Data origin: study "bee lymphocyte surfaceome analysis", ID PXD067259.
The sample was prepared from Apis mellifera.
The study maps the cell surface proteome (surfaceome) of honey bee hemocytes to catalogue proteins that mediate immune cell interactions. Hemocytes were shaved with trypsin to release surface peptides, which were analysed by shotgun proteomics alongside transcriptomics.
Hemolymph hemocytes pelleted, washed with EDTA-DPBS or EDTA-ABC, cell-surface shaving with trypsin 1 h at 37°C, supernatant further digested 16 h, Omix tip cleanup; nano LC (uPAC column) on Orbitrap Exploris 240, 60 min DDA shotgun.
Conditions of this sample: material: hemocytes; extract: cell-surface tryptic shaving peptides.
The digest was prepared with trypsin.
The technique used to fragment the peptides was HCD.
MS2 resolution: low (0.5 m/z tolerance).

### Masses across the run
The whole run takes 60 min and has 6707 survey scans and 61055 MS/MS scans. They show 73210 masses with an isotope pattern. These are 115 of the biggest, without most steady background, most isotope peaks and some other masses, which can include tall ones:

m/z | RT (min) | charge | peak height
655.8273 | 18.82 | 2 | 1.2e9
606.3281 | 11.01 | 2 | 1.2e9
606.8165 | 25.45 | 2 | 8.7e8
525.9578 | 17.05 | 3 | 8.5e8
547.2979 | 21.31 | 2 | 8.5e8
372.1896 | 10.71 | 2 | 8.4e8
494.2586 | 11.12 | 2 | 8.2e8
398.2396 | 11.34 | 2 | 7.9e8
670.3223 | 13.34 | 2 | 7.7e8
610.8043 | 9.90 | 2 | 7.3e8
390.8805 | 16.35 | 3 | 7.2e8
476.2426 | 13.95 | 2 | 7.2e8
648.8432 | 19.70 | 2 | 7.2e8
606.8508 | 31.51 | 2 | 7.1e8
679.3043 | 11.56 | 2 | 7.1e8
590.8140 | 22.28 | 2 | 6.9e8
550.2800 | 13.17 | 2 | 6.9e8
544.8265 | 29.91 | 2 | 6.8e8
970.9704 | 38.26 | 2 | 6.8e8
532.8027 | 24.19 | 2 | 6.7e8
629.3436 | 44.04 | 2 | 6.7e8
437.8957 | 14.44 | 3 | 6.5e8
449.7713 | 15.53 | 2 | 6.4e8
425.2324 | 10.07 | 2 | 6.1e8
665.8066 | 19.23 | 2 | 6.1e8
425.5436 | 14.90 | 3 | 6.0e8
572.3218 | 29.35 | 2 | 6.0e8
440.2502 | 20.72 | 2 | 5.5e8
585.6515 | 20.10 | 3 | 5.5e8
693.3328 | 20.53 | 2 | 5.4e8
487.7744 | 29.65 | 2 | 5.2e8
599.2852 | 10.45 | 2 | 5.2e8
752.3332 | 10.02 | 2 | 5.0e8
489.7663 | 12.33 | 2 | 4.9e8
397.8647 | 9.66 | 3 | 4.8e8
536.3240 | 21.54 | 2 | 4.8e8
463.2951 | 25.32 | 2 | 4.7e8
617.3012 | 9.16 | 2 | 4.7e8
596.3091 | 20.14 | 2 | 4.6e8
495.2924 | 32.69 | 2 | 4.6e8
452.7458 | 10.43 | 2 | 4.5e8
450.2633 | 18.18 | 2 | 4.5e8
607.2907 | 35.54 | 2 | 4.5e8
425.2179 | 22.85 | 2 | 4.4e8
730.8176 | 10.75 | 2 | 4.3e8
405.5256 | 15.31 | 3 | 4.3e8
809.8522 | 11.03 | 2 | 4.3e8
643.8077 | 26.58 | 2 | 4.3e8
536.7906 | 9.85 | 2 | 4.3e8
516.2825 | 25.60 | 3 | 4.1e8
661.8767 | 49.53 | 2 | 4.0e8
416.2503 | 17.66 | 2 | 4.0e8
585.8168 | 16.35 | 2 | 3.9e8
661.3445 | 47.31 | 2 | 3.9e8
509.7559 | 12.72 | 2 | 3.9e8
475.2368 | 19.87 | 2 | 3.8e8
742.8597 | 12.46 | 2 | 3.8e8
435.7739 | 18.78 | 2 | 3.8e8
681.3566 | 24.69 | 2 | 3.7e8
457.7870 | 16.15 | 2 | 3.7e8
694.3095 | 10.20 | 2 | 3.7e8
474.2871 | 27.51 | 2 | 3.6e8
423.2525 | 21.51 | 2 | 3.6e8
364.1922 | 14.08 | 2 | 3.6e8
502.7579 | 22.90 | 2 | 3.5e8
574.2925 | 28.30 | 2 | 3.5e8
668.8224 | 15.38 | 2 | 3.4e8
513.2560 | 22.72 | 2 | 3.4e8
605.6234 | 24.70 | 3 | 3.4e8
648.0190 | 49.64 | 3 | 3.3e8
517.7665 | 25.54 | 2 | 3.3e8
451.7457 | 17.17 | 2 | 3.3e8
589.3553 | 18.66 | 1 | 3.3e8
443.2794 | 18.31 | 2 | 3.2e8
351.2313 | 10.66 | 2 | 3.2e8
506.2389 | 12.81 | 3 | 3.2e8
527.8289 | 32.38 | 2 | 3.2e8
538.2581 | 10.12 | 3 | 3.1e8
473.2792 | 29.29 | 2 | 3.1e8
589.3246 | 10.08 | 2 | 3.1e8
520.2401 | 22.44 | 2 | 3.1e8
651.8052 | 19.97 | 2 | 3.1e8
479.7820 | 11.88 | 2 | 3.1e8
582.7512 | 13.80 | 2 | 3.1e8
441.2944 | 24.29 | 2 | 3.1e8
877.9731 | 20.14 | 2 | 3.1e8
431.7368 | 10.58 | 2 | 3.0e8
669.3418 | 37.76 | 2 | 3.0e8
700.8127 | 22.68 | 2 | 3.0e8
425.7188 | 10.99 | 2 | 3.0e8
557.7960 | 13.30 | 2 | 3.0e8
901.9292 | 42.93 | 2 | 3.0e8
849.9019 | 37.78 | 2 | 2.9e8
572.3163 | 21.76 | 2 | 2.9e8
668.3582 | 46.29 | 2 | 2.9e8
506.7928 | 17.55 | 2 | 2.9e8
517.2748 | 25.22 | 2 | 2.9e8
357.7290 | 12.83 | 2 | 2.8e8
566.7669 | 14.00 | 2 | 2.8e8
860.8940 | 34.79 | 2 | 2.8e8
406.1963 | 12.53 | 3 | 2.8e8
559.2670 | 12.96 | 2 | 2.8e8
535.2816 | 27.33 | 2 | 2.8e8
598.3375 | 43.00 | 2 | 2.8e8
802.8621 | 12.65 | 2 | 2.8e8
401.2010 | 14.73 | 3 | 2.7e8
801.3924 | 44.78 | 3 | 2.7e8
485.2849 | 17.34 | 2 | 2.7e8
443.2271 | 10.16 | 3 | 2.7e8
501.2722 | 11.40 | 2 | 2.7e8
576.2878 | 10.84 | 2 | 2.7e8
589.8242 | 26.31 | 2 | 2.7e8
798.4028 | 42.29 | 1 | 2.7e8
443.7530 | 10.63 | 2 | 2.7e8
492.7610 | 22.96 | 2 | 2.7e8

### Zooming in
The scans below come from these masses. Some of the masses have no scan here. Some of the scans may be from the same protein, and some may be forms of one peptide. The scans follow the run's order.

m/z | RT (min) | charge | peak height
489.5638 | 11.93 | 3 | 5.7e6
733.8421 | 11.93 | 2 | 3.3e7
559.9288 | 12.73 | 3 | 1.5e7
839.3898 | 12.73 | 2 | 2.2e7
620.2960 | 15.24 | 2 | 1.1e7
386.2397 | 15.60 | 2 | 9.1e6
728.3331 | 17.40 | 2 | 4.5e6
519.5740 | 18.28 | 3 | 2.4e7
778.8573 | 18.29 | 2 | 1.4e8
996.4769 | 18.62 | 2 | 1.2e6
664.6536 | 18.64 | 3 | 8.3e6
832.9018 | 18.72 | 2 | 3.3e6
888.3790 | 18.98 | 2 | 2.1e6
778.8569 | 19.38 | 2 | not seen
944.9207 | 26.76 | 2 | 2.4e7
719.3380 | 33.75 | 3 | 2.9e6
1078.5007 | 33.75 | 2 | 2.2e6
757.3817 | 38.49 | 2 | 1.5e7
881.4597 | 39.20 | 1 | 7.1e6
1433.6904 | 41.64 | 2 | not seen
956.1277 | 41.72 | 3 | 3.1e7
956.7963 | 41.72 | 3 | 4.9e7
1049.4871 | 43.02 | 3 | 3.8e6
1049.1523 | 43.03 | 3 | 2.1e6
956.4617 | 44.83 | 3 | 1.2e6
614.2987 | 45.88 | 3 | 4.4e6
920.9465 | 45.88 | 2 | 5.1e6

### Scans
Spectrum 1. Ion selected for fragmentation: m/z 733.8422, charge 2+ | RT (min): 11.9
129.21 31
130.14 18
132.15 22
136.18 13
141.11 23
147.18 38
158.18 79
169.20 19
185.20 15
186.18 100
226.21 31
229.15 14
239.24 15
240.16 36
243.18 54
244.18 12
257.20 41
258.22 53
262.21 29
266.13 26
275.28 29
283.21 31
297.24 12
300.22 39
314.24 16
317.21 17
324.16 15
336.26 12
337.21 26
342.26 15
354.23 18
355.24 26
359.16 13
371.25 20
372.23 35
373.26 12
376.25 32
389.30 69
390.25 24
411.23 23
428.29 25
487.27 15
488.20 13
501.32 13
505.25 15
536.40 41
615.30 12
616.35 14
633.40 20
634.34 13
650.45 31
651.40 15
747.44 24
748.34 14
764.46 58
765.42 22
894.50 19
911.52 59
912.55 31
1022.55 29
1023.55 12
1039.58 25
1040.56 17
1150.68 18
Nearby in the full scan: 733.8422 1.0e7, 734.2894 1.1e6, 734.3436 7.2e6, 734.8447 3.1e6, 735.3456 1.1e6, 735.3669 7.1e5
Possible identities:
- NANQQFNNFNQK, secure
From: Bee antiviral protein-1 (bap-1, A0A222LPT2)
Fragment ions: y1 (147.18), y2 (275.28), y3 (389.30), y4 (536.40), y5 (650.45), y6 (764.46), y7 (911.52), y8 (1039.58), b2 (186.18), b3 (300.22), b4 (428.29), y1-H2O (129.21), y2-H2O (257.20), y2-NH3 (258.22), y3-H2O (371.25), y3-NH3 (372.23), y5-NH3 (633.40), y6-NH3 (747.44), y7-NH3 (894.50), y8-NH3 (1022.55), b2-NH3 (169.20), b3-NH3 (283.21), b4-NH3 (411.23), a2 (158.18), y3-NH3 M+1 (373.26), y3 M+1 (390.25), y5 M+1 (651.40), y6-NH3 M+1 (748.34), y6 M+1 (765.42), y7 M+1 (912.55), y8-NH3 M+1 (1023.55), y8 M+1 (1040.56)

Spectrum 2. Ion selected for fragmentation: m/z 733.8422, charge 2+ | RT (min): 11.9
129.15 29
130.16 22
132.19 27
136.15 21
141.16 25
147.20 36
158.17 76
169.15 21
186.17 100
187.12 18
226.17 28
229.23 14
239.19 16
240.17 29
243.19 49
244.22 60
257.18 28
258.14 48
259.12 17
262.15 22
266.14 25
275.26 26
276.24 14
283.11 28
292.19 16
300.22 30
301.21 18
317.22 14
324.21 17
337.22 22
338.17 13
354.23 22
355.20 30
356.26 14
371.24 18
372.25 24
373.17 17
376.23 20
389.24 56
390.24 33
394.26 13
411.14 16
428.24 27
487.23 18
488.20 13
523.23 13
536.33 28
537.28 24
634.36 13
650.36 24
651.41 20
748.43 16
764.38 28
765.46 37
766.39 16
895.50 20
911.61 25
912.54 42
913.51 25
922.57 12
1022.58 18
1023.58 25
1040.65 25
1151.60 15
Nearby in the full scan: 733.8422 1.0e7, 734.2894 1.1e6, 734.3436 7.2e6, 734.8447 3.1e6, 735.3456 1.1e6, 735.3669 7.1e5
Same precursor as scan 1 and at about the same time. Shared peaks include that scan's b4, y1, y2, y3, y4, y5, y6 and y7.
Possible identities:
- NANQQFNNFNQK, secure
From: Bee antiviral protein-1 (bap-1, A0A222LPT2)
Fragment ions: y1 (147.20), y2 (275.26), y3 (389.24), y4 (536.33), y5 (650.36), y6 (764.38), y7 (911.61), b2 (186.17), b3 (300.22), b4 (428.24), y1-H2O (129.15), y2-H2O (257.18), y3-H2O (371.24), y3-NH3 (372.25), y8-NH3 (1022.58), b2-NH3 (169.15), b3-NH3 (283.11), b4-NH3 (411.14), a2 (158.17)

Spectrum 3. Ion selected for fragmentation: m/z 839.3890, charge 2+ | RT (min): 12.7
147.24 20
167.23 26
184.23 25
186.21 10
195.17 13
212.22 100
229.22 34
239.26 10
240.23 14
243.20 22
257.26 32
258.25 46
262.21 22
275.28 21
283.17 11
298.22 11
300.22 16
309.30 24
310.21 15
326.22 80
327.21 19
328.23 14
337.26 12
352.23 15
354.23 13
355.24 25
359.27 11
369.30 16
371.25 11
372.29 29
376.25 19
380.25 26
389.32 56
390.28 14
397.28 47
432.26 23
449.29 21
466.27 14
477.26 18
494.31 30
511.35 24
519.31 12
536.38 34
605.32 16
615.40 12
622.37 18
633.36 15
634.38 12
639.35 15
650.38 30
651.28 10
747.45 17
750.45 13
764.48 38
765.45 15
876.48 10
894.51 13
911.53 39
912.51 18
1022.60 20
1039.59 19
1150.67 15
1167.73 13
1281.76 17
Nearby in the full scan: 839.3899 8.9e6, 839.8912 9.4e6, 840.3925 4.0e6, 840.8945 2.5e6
Against scan 1, the neutral mass is about 211.09 Da heavier. Recurring here: that scan's y1, y2, y3, y4, y5, y6, y7 and y8. Shifted by that mass: scan 1's b2 to 397.28 (b4 here), b3 to 511.35 (b5 here), b4 to 639.35 (b6 here).
Possible identities:
- PNNANQQFNNFNQK, secure
From: Bee antiviral protein-1 (bap-1, A0A222LPT2)
Fragment ions: y1 (147.24), y2 (275.28), y3 (389.32), y4 (536.38), y5 (650.38), y6 (764.48), y7 (911.53), y8 (1039.59), y9 (1167.73), y10 (1281.76), b2 (212.22), b3 (326.22), b4 (397.28), b5 (511.35), b6 (639.35), y2-H2O (257.26), y2-NH3 (258.25), y3-H2O (371.25), y3-NH3 (372.29), y4-NH3 (519.31), y5-NH3 (633.36), y6-NH3 (747.45), y7-NH3 (894.51), y8-NH3 (1022.60), y9-NH3 (1150.67), b2-NH3 (195.17), b3-NH3 (309.30), b4-NH3 (380.25), b5-NH3 (494.31), b6-NH3 (622.37), b7-NH3 (750.45), a2 (184.23), a3 (298.22), a4 (369.30), y3 M+1 (390.28), y5 M+1 (651.28), y6 M+1 (765.45), y7 M+1 (912.51)

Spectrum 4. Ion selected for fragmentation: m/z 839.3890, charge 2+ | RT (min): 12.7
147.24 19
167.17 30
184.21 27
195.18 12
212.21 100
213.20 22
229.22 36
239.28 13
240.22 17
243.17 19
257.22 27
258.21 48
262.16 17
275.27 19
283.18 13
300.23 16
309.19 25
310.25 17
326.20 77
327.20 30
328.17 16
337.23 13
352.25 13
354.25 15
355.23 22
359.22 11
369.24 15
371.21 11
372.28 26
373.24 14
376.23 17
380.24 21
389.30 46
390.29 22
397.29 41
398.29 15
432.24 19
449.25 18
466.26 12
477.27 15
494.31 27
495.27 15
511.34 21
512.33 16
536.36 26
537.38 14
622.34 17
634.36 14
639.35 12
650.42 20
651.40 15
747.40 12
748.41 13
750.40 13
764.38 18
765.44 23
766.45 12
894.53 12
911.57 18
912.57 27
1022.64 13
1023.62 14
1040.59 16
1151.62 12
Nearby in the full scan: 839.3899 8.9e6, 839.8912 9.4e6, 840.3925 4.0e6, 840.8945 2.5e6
Same precursor as scan 3 and at about the same time. Shared peaks include that scan's b6, y1, y2, y3, y4, y5, y6 and y7.
Possible identities:
- PNNANQQFNNFNQK, secure
From: Bee antiviral protein-1 (bap-1, A0A222LPT2)
Fragment ions: y1 (147.24), y2 (275.27), y3 (389.30), y4 (536.36), y5 (650.42), y6 (764.38), y7 (911.57), b2 (212.21), b3 (326.20), b4 (397.29), b5 (511.34), b6 (639.35), y2-H2O (257.22), y2-NH3 (258.21), y3-H2O (371.21), y3-NH3 (372.28), y6-NH3 (747.40), y7-NH3 (894.53), b2-NH3 (195.18), b3-NH3 (309.19), b4-NH3 (380.24), b5-NH3 (494.31), b6-NH3 (622.34), b7-NH3 (750.40), a2 (184.21), a4 (369.24), b4 M+1 (398.29)

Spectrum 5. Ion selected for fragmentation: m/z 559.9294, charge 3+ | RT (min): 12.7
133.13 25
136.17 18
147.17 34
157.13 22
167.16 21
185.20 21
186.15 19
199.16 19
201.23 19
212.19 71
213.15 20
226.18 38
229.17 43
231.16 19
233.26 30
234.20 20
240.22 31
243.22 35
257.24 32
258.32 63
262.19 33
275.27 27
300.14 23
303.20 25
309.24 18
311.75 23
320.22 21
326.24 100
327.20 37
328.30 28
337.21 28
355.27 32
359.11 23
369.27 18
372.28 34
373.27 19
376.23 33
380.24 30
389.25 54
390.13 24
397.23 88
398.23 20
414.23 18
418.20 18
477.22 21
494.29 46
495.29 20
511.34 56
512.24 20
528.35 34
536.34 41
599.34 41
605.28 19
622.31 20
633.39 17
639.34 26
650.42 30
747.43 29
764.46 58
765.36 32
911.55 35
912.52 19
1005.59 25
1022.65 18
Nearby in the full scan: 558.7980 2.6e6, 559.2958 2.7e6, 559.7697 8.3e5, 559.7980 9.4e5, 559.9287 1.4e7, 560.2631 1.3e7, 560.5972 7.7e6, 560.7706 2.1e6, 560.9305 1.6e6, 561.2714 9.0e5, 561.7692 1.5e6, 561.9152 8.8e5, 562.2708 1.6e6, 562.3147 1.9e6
The same neutral mass as scan 3, in a different charge state and at about the same time. Shared peaks include that scan's b6, y1, y2, y3, y4, y5, y6 and y7.
Possible identities:
- PNNANQQFNNFNQK, secure
From: Bee antiviral protein-1 (bap-1, A0A222LPT2)
Fragment ions: y1 (147.17), y2 (275.27), y3 (389.25), y4 (536.34), y5 (650.42), y6 (764.46), y7 (911.55), b2 (212.19), b3 (326.24), b4 (397.23), b5 (511.34), b6 (639.34), y2-H2O (257.24), y5-NH3 (633.39), y6-NH3 (747.43), b3-NH3 (309.24), b4-NH3 (380.24), b5-NH3 (494.29), b6-NH3 (622.31), a4 (369.27), b4 M+1 (398.23), b5-NH3 M+1 (495.29), b5 M+1 (512.24), y6 M+1 (765.36), y7 M+1 (912.52)

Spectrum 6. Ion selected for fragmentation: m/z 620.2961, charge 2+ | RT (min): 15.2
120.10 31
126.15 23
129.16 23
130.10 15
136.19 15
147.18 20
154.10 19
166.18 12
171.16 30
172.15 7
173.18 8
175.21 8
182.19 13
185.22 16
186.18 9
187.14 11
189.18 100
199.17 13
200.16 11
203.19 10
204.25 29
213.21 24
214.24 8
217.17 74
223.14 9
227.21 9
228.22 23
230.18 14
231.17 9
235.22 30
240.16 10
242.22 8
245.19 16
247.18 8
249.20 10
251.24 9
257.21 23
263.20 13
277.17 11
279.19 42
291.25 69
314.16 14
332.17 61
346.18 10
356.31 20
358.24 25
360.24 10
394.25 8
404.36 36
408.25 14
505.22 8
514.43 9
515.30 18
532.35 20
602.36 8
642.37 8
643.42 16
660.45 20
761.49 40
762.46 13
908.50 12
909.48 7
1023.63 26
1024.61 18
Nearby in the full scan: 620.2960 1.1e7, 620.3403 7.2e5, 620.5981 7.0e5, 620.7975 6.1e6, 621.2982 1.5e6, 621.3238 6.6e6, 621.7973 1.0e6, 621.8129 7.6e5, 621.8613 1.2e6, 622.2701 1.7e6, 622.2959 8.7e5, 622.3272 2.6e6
Possible identities:
- SEDFTQQISGK, secure
From: Bee antiviral protein-1 (bap-1, A0A222LPT2)
Fragment ions: y1 (147.18), y2 (204.25), y3 (291.25), y4 (404.36), y5 (532.35), y6 (660.45), y7 (761.49), y8 (908.50), y9 (1023.63), b2 (217.17), b3 (332.17), y1-H2O (129.16), y2-NH3 (187.14), y6-H2O (642.37), y6-NH3 (643.42), b2-H2O (199.17), b3-H2O (314.16), a2 (189.18), immonium F (120.10), y7 M+1 (762.46), y8 M+1 (909.48), y9 M+1 (1024.61)

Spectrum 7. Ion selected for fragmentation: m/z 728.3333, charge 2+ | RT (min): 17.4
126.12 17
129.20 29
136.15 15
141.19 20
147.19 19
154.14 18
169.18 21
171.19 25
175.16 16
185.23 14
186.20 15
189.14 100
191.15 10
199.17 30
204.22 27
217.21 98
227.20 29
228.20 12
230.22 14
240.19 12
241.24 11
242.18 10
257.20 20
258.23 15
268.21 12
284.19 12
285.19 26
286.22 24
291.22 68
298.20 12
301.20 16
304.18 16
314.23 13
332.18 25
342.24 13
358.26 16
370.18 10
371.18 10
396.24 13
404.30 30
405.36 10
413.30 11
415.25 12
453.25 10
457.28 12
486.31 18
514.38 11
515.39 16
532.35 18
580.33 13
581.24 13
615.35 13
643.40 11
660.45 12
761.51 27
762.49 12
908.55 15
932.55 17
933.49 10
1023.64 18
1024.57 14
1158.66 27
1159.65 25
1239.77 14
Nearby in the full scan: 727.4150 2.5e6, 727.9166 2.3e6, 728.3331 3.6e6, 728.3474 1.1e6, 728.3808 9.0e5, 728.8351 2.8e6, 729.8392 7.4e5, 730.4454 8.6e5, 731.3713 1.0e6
Relative to scan 6, the neutral mass is about 216.07 Da heavier. Shared peaks include scan 6's y2, y3, y4, y5, y6, y7, y8 and y9.
Possible identities:
- SESEDFTQQISGK, secure
From: Bee antiviral protein-1 (bap-1, A0A222LPT2)
Fragment ions: y1 (147.19), y2 (204.22), y3 (291.22), y4 (404.30), y5 (532.35), y6 (660.45), y7 (761.51), y8 (908.55), y9 (1023.64), y11 (1239.77), b2 (217.21), b3 (304.18), y1-H2O (129.20), y2-H2O (186.20), y5-H2O (514.38), y5-NH3 (515.39), y6-NH3 (643.40), b2-H2O (199.17), b4-H2O (415.25), a2 (189.14), y4 M+1 (405.36), y7 M+1 (762.49), y9 M+1 (1024.57)

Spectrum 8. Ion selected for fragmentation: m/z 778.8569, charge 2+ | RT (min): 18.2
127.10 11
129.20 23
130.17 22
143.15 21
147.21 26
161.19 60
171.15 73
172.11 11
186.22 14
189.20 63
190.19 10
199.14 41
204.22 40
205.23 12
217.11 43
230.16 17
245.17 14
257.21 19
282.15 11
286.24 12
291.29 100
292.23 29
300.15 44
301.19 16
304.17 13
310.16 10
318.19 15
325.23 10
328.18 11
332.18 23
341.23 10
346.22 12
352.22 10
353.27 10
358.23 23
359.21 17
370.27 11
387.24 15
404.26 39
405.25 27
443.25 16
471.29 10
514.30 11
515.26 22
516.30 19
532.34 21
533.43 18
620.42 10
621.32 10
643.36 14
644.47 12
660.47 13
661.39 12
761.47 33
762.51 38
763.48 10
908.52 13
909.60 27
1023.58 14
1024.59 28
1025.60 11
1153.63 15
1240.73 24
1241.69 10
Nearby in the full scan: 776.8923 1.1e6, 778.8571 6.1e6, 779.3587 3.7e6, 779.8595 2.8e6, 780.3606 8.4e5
Compared with scan 7, this peptide measures about 101.05 Da heavier. The peaks in common include scan 7's y2, y3, y4, y5, y6, y7, y8 and y9. Shifted by that mass: scan 7's b2 to 318.19 (b3 here), b3 to 405.25 (b4 here).
Possible identities:
- TSESEDFTQQISGK, secure
From: Bee antiviral protein-1 (bap-1, A0A222LPT2)
Fragment ions: y1 (147.21), y2 (204.22), y3 (291.29), y4 (404.26), y5 (532.34), y6 (660.47), y7 (761.47), y8 (908.52), y9 (1023.58), y11^2+ (620.42), b2 (189.20), b3 (318.19), b4 (405.25), b10 (1153.63), y1-H2O (129.20), y2-H2O (186.22), b2-H2O (171.15), b3-H2O (300.15), b4-H2O (387.24), a2 (161.19)

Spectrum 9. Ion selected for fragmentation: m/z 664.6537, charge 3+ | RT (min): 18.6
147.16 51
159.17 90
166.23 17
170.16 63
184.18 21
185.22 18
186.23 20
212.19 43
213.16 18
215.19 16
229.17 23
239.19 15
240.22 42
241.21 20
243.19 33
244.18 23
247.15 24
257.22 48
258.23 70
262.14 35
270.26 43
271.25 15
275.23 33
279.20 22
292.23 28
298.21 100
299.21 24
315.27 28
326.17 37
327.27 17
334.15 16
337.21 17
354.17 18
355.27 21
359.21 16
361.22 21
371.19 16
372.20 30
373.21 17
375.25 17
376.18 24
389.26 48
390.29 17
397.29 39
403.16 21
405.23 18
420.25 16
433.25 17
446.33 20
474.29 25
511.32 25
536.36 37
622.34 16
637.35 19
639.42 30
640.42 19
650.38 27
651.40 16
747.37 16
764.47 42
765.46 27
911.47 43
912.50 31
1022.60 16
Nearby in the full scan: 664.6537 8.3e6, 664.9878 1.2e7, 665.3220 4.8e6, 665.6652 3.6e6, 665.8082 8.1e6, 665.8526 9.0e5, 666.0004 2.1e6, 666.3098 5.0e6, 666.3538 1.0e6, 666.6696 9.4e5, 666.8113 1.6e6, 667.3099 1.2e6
Against scan 5, this peptide measures about 314.17 Da heavier. Shared peaks include scan 5's y1, y2, y3, y4, y5, y6 and y7.
Possible identities:
- WKPNNANQQFNNFNQK, secure
From: Bee antiviral protein-1 (bap-1, A0A222LPT2)
Fragment ions: y1 (147.16), y2 (275.23), y3 (389.26), y4 (536.36), y5 (650.38), y6 (764.47), y7 (911.47), b2 (315.27), y2-H2O (257.22), y2-NH3 (258.23), y3-NH3 (372.20), y6-NH3 (747.37), b2-NH3 (298.21), b5-H2O (622.34), immonium W (159.17), y3 M+1 (390.29), y7 M+1 (912.50)

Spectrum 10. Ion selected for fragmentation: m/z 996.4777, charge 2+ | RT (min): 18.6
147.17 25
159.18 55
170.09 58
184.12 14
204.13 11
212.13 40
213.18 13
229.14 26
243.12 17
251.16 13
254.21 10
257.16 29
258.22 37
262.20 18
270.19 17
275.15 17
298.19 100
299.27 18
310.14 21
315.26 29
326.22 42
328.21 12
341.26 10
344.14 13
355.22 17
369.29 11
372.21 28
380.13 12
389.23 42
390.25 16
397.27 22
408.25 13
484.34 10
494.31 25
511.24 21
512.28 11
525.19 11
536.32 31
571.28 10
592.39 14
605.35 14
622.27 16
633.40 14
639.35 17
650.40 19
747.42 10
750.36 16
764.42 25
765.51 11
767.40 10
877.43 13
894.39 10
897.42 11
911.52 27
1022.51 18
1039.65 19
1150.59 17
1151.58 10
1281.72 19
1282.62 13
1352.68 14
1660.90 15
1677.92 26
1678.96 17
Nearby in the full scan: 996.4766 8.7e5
Same neutral mass as scan 9, at another charge and at about the same time. Shared peaks include scan 9's b2, y1, y2, y3, y4, y5, y6 and y7.
Possible identities:
- WKPNNANQQFNNFNQK, secure
From: Bee antiviral protein-1 (bap-1, A0A222LPT2)
Fragment ions: y1 (147.17), y2 (275.15), y3 (389.23), y4 (536.32), y5 (650.40), y6 (764.42), y7 (911.52), y8 (1039.65), y10 (1281.72), y11 (1352.68), y14 (1677.92), b2 (315.26), y2-H2O (257.16), y2-NH3 (258.22), y3-NH3 (372.21), y5-NH3 (633.40), y6-NH3 (747.42), y8-NH3 (1022.51), y9-NH3 (1150.59), b2-NH3 (298.19), y6 M+1 (765.51), y9-NH3 M+1 (1151.58), y10 M+1 (1282.62), y14 M+1 (1678.96)

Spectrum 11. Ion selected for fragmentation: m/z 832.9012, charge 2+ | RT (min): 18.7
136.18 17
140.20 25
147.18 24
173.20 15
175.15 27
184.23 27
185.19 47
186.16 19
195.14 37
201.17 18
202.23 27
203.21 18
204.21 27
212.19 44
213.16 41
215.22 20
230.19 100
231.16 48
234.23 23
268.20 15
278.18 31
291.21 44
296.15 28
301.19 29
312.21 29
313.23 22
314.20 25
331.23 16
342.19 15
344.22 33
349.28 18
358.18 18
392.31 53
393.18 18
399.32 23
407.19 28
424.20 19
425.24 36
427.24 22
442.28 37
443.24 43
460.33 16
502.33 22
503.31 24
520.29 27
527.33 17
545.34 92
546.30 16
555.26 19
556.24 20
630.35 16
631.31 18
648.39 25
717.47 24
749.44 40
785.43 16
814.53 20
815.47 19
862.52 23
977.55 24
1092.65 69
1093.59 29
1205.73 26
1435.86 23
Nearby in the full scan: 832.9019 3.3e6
Possible identities:
- QTTEIDDLTQQTSGK, secure
From: Bee antiviral protein-1 (bap-1, A0A222LPT2)
Fragment ions: y1 (147.18), y2 (204.21), y3 (291.21), y4 (392.31), y5 (520.29), y6 (648.39), y7 (749.44), y8 (862.52), y9 (977.55), y10 (1092.65), y11 (1205.73), y13 (1435.86), b2 (230.19), b3 (331.23), b4 (460.33), y5-H2O (502.33), y5-NH3 (503.31), y6-H2O (630.35), y6-NH3 (631.31), b2-H2O (212.19), b3-NH3 (314.20), b4-H2O (442.28), b4-NH3 (443.24), b5-H2O (555.26), b5-NH3 (556.24), b7-H2O (785.43), a2 (202.23), a5 (545.34), y4 M+1 (393.18), y10 M+1 (1093.59)

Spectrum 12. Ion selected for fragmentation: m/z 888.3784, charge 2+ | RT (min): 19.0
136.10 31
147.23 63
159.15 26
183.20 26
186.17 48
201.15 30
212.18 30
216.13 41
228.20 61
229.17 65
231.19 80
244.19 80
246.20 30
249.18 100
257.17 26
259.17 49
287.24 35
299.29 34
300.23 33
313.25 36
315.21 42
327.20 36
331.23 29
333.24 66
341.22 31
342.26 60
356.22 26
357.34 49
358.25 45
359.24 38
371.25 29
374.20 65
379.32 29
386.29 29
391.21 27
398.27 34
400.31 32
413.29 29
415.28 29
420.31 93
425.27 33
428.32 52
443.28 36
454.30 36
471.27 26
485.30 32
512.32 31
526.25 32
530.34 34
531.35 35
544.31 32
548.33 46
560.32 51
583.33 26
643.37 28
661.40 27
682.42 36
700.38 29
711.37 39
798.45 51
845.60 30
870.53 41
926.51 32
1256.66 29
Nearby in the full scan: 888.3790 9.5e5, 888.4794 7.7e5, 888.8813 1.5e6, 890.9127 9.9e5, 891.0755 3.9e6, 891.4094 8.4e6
Possible identities:
- EFDQDSQQSYQSWK, secure
From: Bee antiviral protein-1 (bap-1, A0A222LPT2)
Fragment ions: y1 (147.23), y2 (333.24), y3 (420.31), y4 (548.33), y5 (711.37), y6 (798.45), y7 (926.51), y10 (1256.66), y2-H2O (315.21), b2-H2O (259.17), b3-H2O (374.20), a2 (249.18), immonium Y (136.10), immonium W (159.15)

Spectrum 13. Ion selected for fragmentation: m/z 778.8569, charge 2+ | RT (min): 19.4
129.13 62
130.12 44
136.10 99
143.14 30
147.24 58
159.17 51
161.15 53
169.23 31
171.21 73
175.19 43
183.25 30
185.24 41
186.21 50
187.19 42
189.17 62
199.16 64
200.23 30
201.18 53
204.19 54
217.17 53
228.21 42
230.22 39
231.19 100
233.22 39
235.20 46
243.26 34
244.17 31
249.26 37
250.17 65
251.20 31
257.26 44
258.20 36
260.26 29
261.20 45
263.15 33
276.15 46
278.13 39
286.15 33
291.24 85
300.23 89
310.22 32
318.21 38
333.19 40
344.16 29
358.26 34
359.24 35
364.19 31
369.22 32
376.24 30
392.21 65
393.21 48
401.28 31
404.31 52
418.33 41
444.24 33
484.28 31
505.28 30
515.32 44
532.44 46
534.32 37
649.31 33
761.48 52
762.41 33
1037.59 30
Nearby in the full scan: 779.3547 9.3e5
Same precursor as scan 8. Recurring here: scan 8's b2, b3, y1, y2, y3, y4, y5 and y7.
Possible identities:
- TSESEDFTQQISGK, secure
From: Bee antiviral protein-1 (bap-1, A0A222LPT2)
Fragment ions: y1 (147.24), y2 (204.19), y3 (291.24), y4 (404.31), y5 (532.44), y7 (761.48), b2 (189.17), b3 (318.21), b5 (534.32), b6 (649.31), y1-H2O (129.13), y2-H2O (186.21), b3-H2O (300.23), a2 (161.15), y7 M+1 (762.41)

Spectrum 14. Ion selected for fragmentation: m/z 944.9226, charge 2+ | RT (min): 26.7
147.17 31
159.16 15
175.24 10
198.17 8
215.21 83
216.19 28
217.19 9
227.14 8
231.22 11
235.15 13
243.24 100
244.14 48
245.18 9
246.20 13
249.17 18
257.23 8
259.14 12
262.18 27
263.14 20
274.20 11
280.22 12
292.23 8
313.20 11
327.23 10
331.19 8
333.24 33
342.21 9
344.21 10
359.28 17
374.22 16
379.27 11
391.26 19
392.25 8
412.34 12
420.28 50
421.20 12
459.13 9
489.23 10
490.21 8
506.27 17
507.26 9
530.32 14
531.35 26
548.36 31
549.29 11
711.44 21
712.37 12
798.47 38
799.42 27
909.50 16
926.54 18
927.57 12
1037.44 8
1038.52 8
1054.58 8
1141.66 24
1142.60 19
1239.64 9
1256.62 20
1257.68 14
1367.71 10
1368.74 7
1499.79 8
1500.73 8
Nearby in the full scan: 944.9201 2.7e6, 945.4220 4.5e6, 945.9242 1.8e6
Relative to scan 12, this peptide measures about 113.09 Da heavier. The peaks in common include that scan's y1, y2, y3, y4, y5, y6, y7 and y10.
Possible identities:
- IEFDQDSQQSYQSWK, secure
From: Bee antiviral protein-1 (bap-1, A0A222LPT2)
Fragment ions: y1 (147.17), y2 (333.24), y3 (420.28), y4 (548.36), y5 (711.44), y6 (798.47), y7 (926.54), y8 (1054.58), y9 (1141.66), y10 (1256.62), y12 (1499.79), b2 (243.24), y4-H2O (530.32), y4-NH3 (531.35), y7-NH3 (909.50), y10-NH3 (1239.64), y11-NH3 (1367.71), a2 (215.21), immonium W (159.16), y3 M+1 (421.20), y4 M+1 (549.29), y5 M+1 (712.37), y7 M+1 (927.57), y9 M+1 (1142.60), y10 M+1 (1257.68), y11-NH3 M+1 (1368.74), y12 M+1 (1500.73)

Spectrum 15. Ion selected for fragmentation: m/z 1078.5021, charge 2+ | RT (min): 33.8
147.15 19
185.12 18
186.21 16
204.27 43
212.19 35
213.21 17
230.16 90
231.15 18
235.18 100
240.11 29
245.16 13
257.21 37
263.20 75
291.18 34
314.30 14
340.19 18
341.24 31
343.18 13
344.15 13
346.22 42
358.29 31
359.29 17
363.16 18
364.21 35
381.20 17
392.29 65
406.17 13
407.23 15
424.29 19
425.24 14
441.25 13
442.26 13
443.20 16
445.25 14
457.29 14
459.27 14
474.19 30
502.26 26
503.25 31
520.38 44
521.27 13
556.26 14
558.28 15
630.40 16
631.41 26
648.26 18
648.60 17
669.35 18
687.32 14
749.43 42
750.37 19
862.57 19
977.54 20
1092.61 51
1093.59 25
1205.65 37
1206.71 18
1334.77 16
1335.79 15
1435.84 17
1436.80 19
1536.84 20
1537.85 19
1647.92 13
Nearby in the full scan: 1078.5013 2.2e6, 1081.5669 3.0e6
Relative to scan 11, the neutral mass is about 491.20 Da heavier. Shared peaks include that scan's y5, y6, y7, y8, y9, y10, y11 and y13.
Possible identities:
- DFTQQTTEIDDLTQQTSGK, secure
From: Bee antiviral protein-1 (bap-1, A0A222LPT2)
Fragment ions: y1 (147.15), y2 (204.27), y3 (291.18), y4 (392.29), y5 (520.38), y6 (648.26), y7 (749.43), y8 (862.57), y9 (977.54), y10 (1092.61), y11 (1205.65), y12 (1334.77), y13 (1435.84), y14 (1536.84), b2 (263.20), b3 (364.21), y5-H2O (502.26), y6-H2O (630.40), y6-NH3 (631.41), y15-NH3 (1647.92), b2-H2O (245.16), b3-H2O (346.22), b4-H2O (474.19), a2 (235.18), y5 M+1 (521.27), y7 M+1 (750.37), y10 M+1 (1093.59), y11 M+1 (1206.71), y12 M+1 (1335.79), y13 M+1 (1436.80), y14 M+1 (1537.85)

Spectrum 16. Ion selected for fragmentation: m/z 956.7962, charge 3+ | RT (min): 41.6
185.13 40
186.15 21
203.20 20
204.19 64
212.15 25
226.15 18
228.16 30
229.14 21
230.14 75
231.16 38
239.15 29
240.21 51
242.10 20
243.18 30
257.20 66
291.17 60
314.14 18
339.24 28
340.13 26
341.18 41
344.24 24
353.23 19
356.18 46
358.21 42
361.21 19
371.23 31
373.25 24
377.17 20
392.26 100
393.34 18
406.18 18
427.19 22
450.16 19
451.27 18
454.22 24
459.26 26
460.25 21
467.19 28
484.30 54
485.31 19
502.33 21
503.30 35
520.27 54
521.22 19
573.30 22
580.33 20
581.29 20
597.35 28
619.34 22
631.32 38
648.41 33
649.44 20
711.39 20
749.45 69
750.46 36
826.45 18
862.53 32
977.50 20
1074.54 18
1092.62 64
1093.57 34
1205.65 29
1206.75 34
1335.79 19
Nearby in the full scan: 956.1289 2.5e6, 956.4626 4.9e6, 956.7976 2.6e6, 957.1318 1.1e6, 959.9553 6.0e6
Possible identities:
- LNQQLNDFTQQTTEIDDLTQQTSGK as its M+2 isotope, secure
From: Bee antiviral protein-1 (bap-1, A0A222LPT2)
Fragment ions: y2 (204.19), y3 (291.17), y4 (392.26), y5 (520.27), y6 (648.41), y7 (749.45), y8 (862.53), y9 (977.50), y10 (1092.62), y11 (1205.65), b2 (228.16), b3 (356.18), b4 (484.30), b5 (597.35), b6 (711.39), b7 (826.45), b9 (1074.54), y5-H2O (502.33), y5-NH3 (503.30), b3-NH3 (339.24), b4-NH3 (467.19), b5-NH3 (580.33), y4 M+1 (393.34), b4 M+1 (485.31), y5 M+1 (521.22), y7 M+1 (750.46), y10 M+1 (1093.57)

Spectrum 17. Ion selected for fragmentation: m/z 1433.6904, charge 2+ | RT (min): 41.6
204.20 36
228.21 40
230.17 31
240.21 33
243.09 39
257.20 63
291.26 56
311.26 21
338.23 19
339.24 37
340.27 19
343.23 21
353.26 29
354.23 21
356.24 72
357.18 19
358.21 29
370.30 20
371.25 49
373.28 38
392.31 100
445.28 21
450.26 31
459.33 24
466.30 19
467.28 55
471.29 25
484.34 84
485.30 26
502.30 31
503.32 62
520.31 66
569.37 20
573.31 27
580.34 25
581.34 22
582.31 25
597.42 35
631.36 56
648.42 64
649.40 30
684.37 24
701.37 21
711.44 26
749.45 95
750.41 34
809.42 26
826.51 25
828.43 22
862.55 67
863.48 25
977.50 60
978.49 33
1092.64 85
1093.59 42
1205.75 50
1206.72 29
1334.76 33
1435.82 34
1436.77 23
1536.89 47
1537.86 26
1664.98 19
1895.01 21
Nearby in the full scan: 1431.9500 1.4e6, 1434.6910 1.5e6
Against scan 15, this peptide measures about 710.38 Da heavier. Recurring here: scan 15's y7, y8, y9, y10, y11, y12, y13 and y14.
Possible identities:
- LNQQLNDFTQQTTEIDDLTQQTSGK, secure
From: Bee antiviral protein-1 (bap-1, A0A222LPT2)
Fragment ions: y2 (204.20), y3 (291.26), y4 (392.31), y5 (520.31), y6 (648.42), y7 (749.45), y8 (862.55), y9 (977.50), y10 (1092.64), y11 (1205.75), y12 (1334.76), y13 (1435.82), y14 (1536.89), y15 (1664.98), b2 (228.21), b3 (356.24), b4 (484.34), b5 (597.42), b6 (711.44), b7 (826.51), y5-H2O (502.30), y5-NH3 (503.32), y6-NH3 (631.36), b3-H2O (338.23), b3-NH3 (339.24), b4-H2O (466.30), b4-NH3 (467.28), b5-NH3 (580.34), b7-NH3 (809.42), a5 (569.37), b3 M+1 (357.18), b4 M+1 (485.30), y6 M+1 (649.40), y7 M+1 (750.41), y8 M+1 (863.48), y9 M+1 (978.49), y10 M+1 (1093.59), y11 M+1 (1206.72), y13 M+1 (1436.77), y14 M+1 (1537.86)

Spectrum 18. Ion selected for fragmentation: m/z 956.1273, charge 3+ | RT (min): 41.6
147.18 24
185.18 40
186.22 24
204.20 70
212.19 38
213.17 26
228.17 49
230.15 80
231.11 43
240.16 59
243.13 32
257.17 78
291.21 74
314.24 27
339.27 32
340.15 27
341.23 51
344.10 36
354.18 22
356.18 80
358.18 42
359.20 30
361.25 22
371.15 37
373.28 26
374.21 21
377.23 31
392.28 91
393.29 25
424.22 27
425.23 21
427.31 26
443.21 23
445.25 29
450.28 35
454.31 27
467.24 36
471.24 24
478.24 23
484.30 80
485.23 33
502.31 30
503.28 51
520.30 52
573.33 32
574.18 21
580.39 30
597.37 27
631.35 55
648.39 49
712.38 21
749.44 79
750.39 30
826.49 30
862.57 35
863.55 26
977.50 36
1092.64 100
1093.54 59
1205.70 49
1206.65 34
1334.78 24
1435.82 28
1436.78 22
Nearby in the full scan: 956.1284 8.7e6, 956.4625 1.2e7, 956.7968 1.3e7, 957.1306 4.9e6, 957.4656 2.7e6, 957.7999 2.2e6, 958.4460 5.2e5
The same neutral mass as scan 17, in a different charge state and at about the same time. Shared peaks include scan 17's y6, y7, y8, y9, y10, y11, y12 and y13.
Possible identities:
- LNQQLNDFTQQTTEIDDLTQQTSGK, secure
From: Bee antiviral protein-1 (bap-1, A0A222LPT2)
Fragment ions: y1 (147.18), y2 (204.20), y3 (291.21), y4 (392.28), y5 (520.30), y6 (648.39), y7 (749.44), y8 (862.57), y9 (977.50), y10 (1092.64), y11 (1205.70), y12 (1334.78), y13 (1435.82), b2 (228.17), b3 (356.18), b4 (484.30), b5 (597.37), b7 (826.49), y5-H2O (502.31), b3-NH3 (339.27), b4-NH3 (467.24), b5-NH3 (580.39), y4 M+1 (393.29), b4 M+1 (485.23), y7 M+1 (750.39), y10 M+1 (1093.54), y11 M+1 (1206.65), y13 M+1 (1436.78)

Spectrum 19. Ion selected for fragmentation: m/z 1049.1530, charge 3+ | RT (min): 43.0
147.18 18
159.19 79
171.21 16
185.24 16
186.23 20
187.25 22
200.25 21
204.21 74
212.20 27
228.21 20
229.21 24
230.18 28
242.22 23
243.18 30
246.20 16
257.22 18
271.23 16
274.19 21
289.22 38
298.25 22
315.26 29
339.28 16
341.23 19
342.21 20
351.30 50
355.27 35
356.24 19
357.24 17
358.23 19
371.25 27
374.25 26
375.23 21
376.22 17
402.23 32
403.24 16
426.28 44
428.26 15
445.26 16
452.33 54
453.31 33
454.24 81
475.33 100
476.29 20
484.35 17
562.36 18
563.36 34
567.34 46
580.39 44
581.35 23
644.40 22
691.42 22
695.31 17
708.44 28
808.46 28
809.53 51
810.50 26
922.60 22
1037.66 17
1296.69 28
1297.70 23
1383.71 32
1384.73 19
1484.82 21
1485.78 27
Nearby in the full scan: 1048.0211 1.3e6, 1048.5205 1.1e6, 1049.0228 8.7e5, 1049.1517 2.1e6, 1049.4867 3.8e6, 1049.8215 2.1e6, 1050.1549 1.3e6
Possible identities:
- SSNINQQLNNFSWQTSGSDDLTQQTFGK, secure
From: Bee antiviral protein-1 (bap-1, A0A222LPT2)
Fragment ions: y1 (147.18), y2 (204.21), y3 (351.30), y4 (452.33), y5 (580.39), y6 (708.44), y7 (809.53), y8 (922.60), y9 (1037.66), y12 (1296.69), y13 (1383.71), y14 (1484.82), b3 (289.22), b4 (402.23), b6 (644.40), y2-H2O (186.23), y2-NH3 (187.25), y5-H2O (562.36), y5-NH3 (563.36), y6-NH3 (691.42), b3-H2O (271.23), a4 (374.25), immonium W (159.19), y7 M+1 (810.50), y12 M+1 (1297.70), y13 M+1 (1384.73)

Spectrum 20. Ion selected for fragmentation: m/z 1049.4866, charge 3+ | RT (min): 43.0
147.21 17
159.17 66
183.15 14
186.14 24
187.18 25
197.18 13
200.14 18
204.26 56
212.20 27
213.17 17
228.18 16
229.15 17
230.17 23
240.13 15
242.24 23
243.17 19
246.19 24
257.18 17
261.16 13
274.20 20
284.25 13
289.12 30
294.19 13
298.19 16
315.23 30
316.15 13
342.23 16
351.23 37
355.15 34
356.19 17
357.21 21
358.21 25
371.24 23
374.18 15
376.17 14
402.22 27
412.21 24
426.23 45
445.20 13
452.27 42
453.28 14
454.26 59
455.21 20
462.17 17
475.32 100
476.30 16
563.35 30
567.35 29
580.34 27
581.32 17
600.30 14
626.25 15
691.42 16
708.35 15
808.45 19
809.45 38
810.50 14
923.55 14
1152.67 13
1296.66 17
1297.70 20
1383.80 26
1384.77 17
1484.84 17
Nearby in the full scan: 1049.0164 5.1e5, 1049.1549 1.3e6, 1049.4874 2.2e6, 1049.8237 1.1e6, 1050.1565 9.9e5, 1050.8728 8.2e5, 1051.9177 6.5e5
Possible identities:
- SSNINQQLNNFSWQTSGSDDLTQQTFGK as its M+1 isotope, probable
From: Bee antiviral protein-1 (bap-1, A0A222LPT2)
Fragment ions: y1 (147.21), y2 (204.26), y3 (351.23), y4 (452.27), y5 (580.34), y6 (708.35), y6^2+ (355.15), y7 (809.45), y10 (1152.67), y12 (1296.66), y13 (1383.80), y14 (1484.84), b3 (289.12), b4 (402.22), y2-H2O (186.14), y2-NH3 (187.18), y5-NH3 (563.35), b6-H2O (626.25), a3 (261.16), a4 (374.18), immonium W (159.17), y4 M+1 (453.28), y7 M+1 (810.50), y13 M+1 (1384.77)

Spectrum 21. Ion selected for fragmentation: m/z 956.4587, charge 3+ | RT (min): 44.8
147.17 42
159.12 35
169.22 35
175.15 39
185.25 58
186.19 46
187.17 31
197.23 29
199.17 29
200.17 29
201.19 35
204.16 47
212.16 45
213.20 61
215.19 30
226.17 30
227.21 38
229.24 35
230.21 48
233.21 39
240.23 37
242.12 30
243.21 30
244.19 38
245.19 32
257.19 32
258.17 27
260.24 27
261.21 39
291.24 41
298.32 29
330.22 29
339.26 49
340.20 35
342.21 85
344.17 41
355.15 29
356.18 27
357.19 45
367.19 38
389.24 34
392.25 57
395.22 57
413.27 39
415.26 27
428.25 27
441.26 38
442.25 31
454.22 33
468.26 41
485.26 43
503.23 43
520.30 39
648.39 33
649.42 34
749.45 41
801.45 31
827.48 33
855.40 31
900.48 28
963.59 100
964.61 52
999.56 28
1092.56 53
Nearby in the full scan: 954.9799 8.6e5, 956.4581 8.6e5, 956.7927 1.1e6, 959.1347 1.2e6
Against scan 17, this peptide measures about 0.99 Da heavier. Shared peaks include that scan's y2, y3, y4, y5, y6, y7 and y10.
Possible identities:
- LN[+0.9840]QQLNDFTQQTTEIDDLTQQTSGK, probable
From: Bee antiviral protein-1 (bap-1, A0A222LPT2)
Fragment ions: y1 (147.17), y2 (204.16), y3 (291.24), y4 (392.25), y5 (520.30), y6 (648.39), y7 (749.45), y10 (1092.56), b2 (229.24), b3 (357.19), b4 (485.26), b7 (827.48), a2 (201.19)

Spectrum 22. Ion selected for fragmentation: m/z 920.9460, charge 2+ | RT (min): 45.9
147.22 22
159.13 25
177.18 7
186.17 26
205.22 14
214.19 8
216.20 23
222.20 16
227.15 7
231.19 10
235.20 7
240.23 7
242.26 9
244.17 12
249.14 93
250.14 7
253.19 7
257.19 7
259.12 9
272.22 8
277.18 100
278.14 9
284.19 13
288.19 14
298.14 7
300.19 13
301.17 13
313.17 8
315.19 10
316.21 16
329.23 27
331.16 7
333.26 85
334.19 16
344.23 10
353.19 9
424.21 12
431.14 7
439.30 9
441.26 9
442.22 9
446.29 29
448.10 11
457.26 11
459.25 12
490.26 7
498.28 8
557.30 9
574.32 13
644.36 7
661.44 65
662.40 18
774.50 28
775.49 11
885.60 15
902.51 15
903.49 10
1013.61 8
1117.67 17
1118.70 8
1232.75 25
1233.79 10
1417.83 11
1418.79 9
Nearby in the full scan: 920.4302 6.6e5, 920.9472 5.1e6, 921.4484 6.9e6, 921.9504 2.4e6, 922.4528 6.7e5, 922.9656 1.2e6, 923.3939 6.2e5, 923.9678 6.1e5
Possible identities:
- FEFGQDSQQISQLWK, secure
From: Bee antiviral protein-1 (bap-1, A0A222LPT2)
Fragment ions: y1 (147.22), y2 (333.26), y3 (446.29), y4 (574.32), y5 (661.44), y6 (774.50), y7 (902.51), y9 (1117.67), y10 (1232.75), y12 (1417.83), b2 (277.18), b3 (424.21), y2-H2O (315.19), y2-NH3 (316.21), y4-NH3 (557.30), y5-NH3 (644.36), y7-NH3 (885.60), y8-NH3 (1013.61), b2-H2O (259.12), a2 (249.14), immonium W (159.13), y5 M+1 (662.40), y6 M+1 (775.49), y7 M+1 (903.49), y9 M+1 (1118.70), y10 M+1 (1233.79), y12 M+1 (1418.79)

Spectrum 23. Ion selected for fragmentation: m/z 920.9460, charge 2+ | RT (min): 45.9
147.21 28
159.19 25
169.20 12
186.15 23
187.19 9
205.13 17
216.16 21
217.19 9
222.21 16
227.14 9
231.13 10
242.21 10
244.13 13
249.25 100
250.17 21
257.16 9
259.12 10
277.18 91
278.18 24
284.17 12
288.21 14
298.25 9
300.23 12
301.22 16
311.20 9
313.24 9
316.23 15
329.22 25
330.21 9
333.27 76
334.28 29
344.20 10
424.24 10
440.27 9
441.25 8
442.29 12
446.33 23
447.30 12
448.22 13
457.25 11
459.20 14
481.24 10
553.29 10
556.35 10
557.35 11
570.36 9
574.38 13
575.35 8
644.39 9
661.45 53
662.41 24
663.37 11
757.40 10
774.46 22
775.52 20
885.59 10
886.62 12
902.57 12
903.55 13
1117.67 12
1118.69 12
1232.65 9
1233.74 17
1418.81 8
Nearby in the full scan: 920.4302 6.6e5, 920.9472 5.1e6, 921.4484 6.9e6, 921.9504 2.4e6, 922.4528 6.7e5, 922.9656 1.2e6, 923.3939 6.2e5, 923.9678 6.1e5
Same precursor as scan 22 and at about the same time. Recurring here: that scan's y2, y3, y4, y5, y6, y7, y9 and y10.
Possible identities:
- FEFGQDSQQISQLWK, secure
From: Bee antiviral protein-1 (bap-1, A0A222LPT2)
Fragment ions: y1 (147.21), y2 (333.27), y3 (446.33), y4 (574.38), y5 (661.45), y6 (774.46), y7 (902.57), y9 (1117.67), y10 (1232.65), b2 (277.18), b3 (424.24), b4 (481.24), y2-NH3 (316.23), y4-H2O (556.35), y4-NH3 (557.35), y5-NH3 (644.39), b2-H2O (259.12), a2 (249.25), immonium W (159.19), y5 M+1 (662.41)

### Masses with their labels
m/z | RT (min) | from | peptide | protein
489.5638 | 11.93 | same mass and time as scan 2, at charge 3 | NANQQFNNFNQK | bap-1
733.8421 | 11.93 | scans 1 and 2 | NANQQFNNFNQK | bap-1
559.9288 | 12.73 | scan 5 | PNNANQQFNNFNQK | bap-1
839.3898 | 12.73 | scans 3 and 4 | PNNANQQFNNFNQK | bap-1
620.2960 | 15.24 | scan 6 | SEDFTQQISGK | bap-1
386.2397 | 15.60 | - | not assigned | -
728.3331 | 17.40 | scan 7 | SESEDFTQQISGK | bap-1
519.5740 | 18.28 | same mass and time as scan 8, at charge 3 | TSESEDFTQQISGK | bap-1
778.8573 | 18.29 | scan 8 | TSESEDFTQQISGK | bap-1
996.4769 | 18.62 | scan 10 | WKPNNANQQFNNFNQK | bap-1
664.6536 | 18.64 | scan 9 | WKPNNANQQFNNFNQK | bap-1
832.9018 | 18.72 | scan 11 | QTTEIDDLTQQTSGK | bap-1
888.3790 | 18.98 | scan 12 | EFDQDSQQSYQSWK | bap-1
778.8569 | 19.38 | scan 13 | TSESEDFTQQISGK | bap-1
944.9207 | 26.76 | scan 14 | IEFDQDSQQSYQSWK | bap-1
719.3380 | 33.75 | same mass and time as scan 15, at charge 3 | DFTQQTTEIDDLTQQTSGK | bap-1
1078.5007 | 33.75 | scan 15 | DFTQQTTEIDDLTQQTSGK | bap-1
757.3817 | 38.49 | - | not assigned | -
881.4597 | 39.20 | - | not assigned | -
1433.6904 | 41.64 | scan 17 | LNQQLNDFTQQTTEIDDLTQQTSGK | bap-1
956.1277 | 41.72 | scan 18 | LNQQLNDFTQQTTEIDDLTQQTSGK | bap-1
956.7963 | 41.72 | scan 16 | LNQQLNDFTQQTTEIDDLTQQTSGK as its M+2 isotope | bap-1
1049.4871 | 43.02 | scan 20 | SSNINQQLNNFSWQTSGSDDLTQQTFGK as its M+1 isotope | bap-1
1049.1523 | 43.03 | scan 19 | SSNINQQLNNFSWQTSGSDDLTQQTFGK | bap-1
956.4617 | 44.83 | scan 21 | LN[+0.9840]QQLNDFTQQTTEIDDLTQQTSGK | bap-1
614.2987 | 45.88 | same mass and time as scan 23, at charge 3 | FEFGQDSQQISQLWK | bap-1
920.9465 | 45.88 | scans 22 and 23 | FEFGQDSQQISQLWK | bap-1

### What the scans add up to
- Scans 1, 2, 3, 4, 5, 6, 7, 8, 9, 10, 11, 12, 13, 14, 15, 16, 17, 18, 19, 20, 21, 22 and 23: 13 peptides of Bee antiviral protein-1 (bap-1, A0A222LPT2). These scans cover residues 627-737 of its 1511 residues.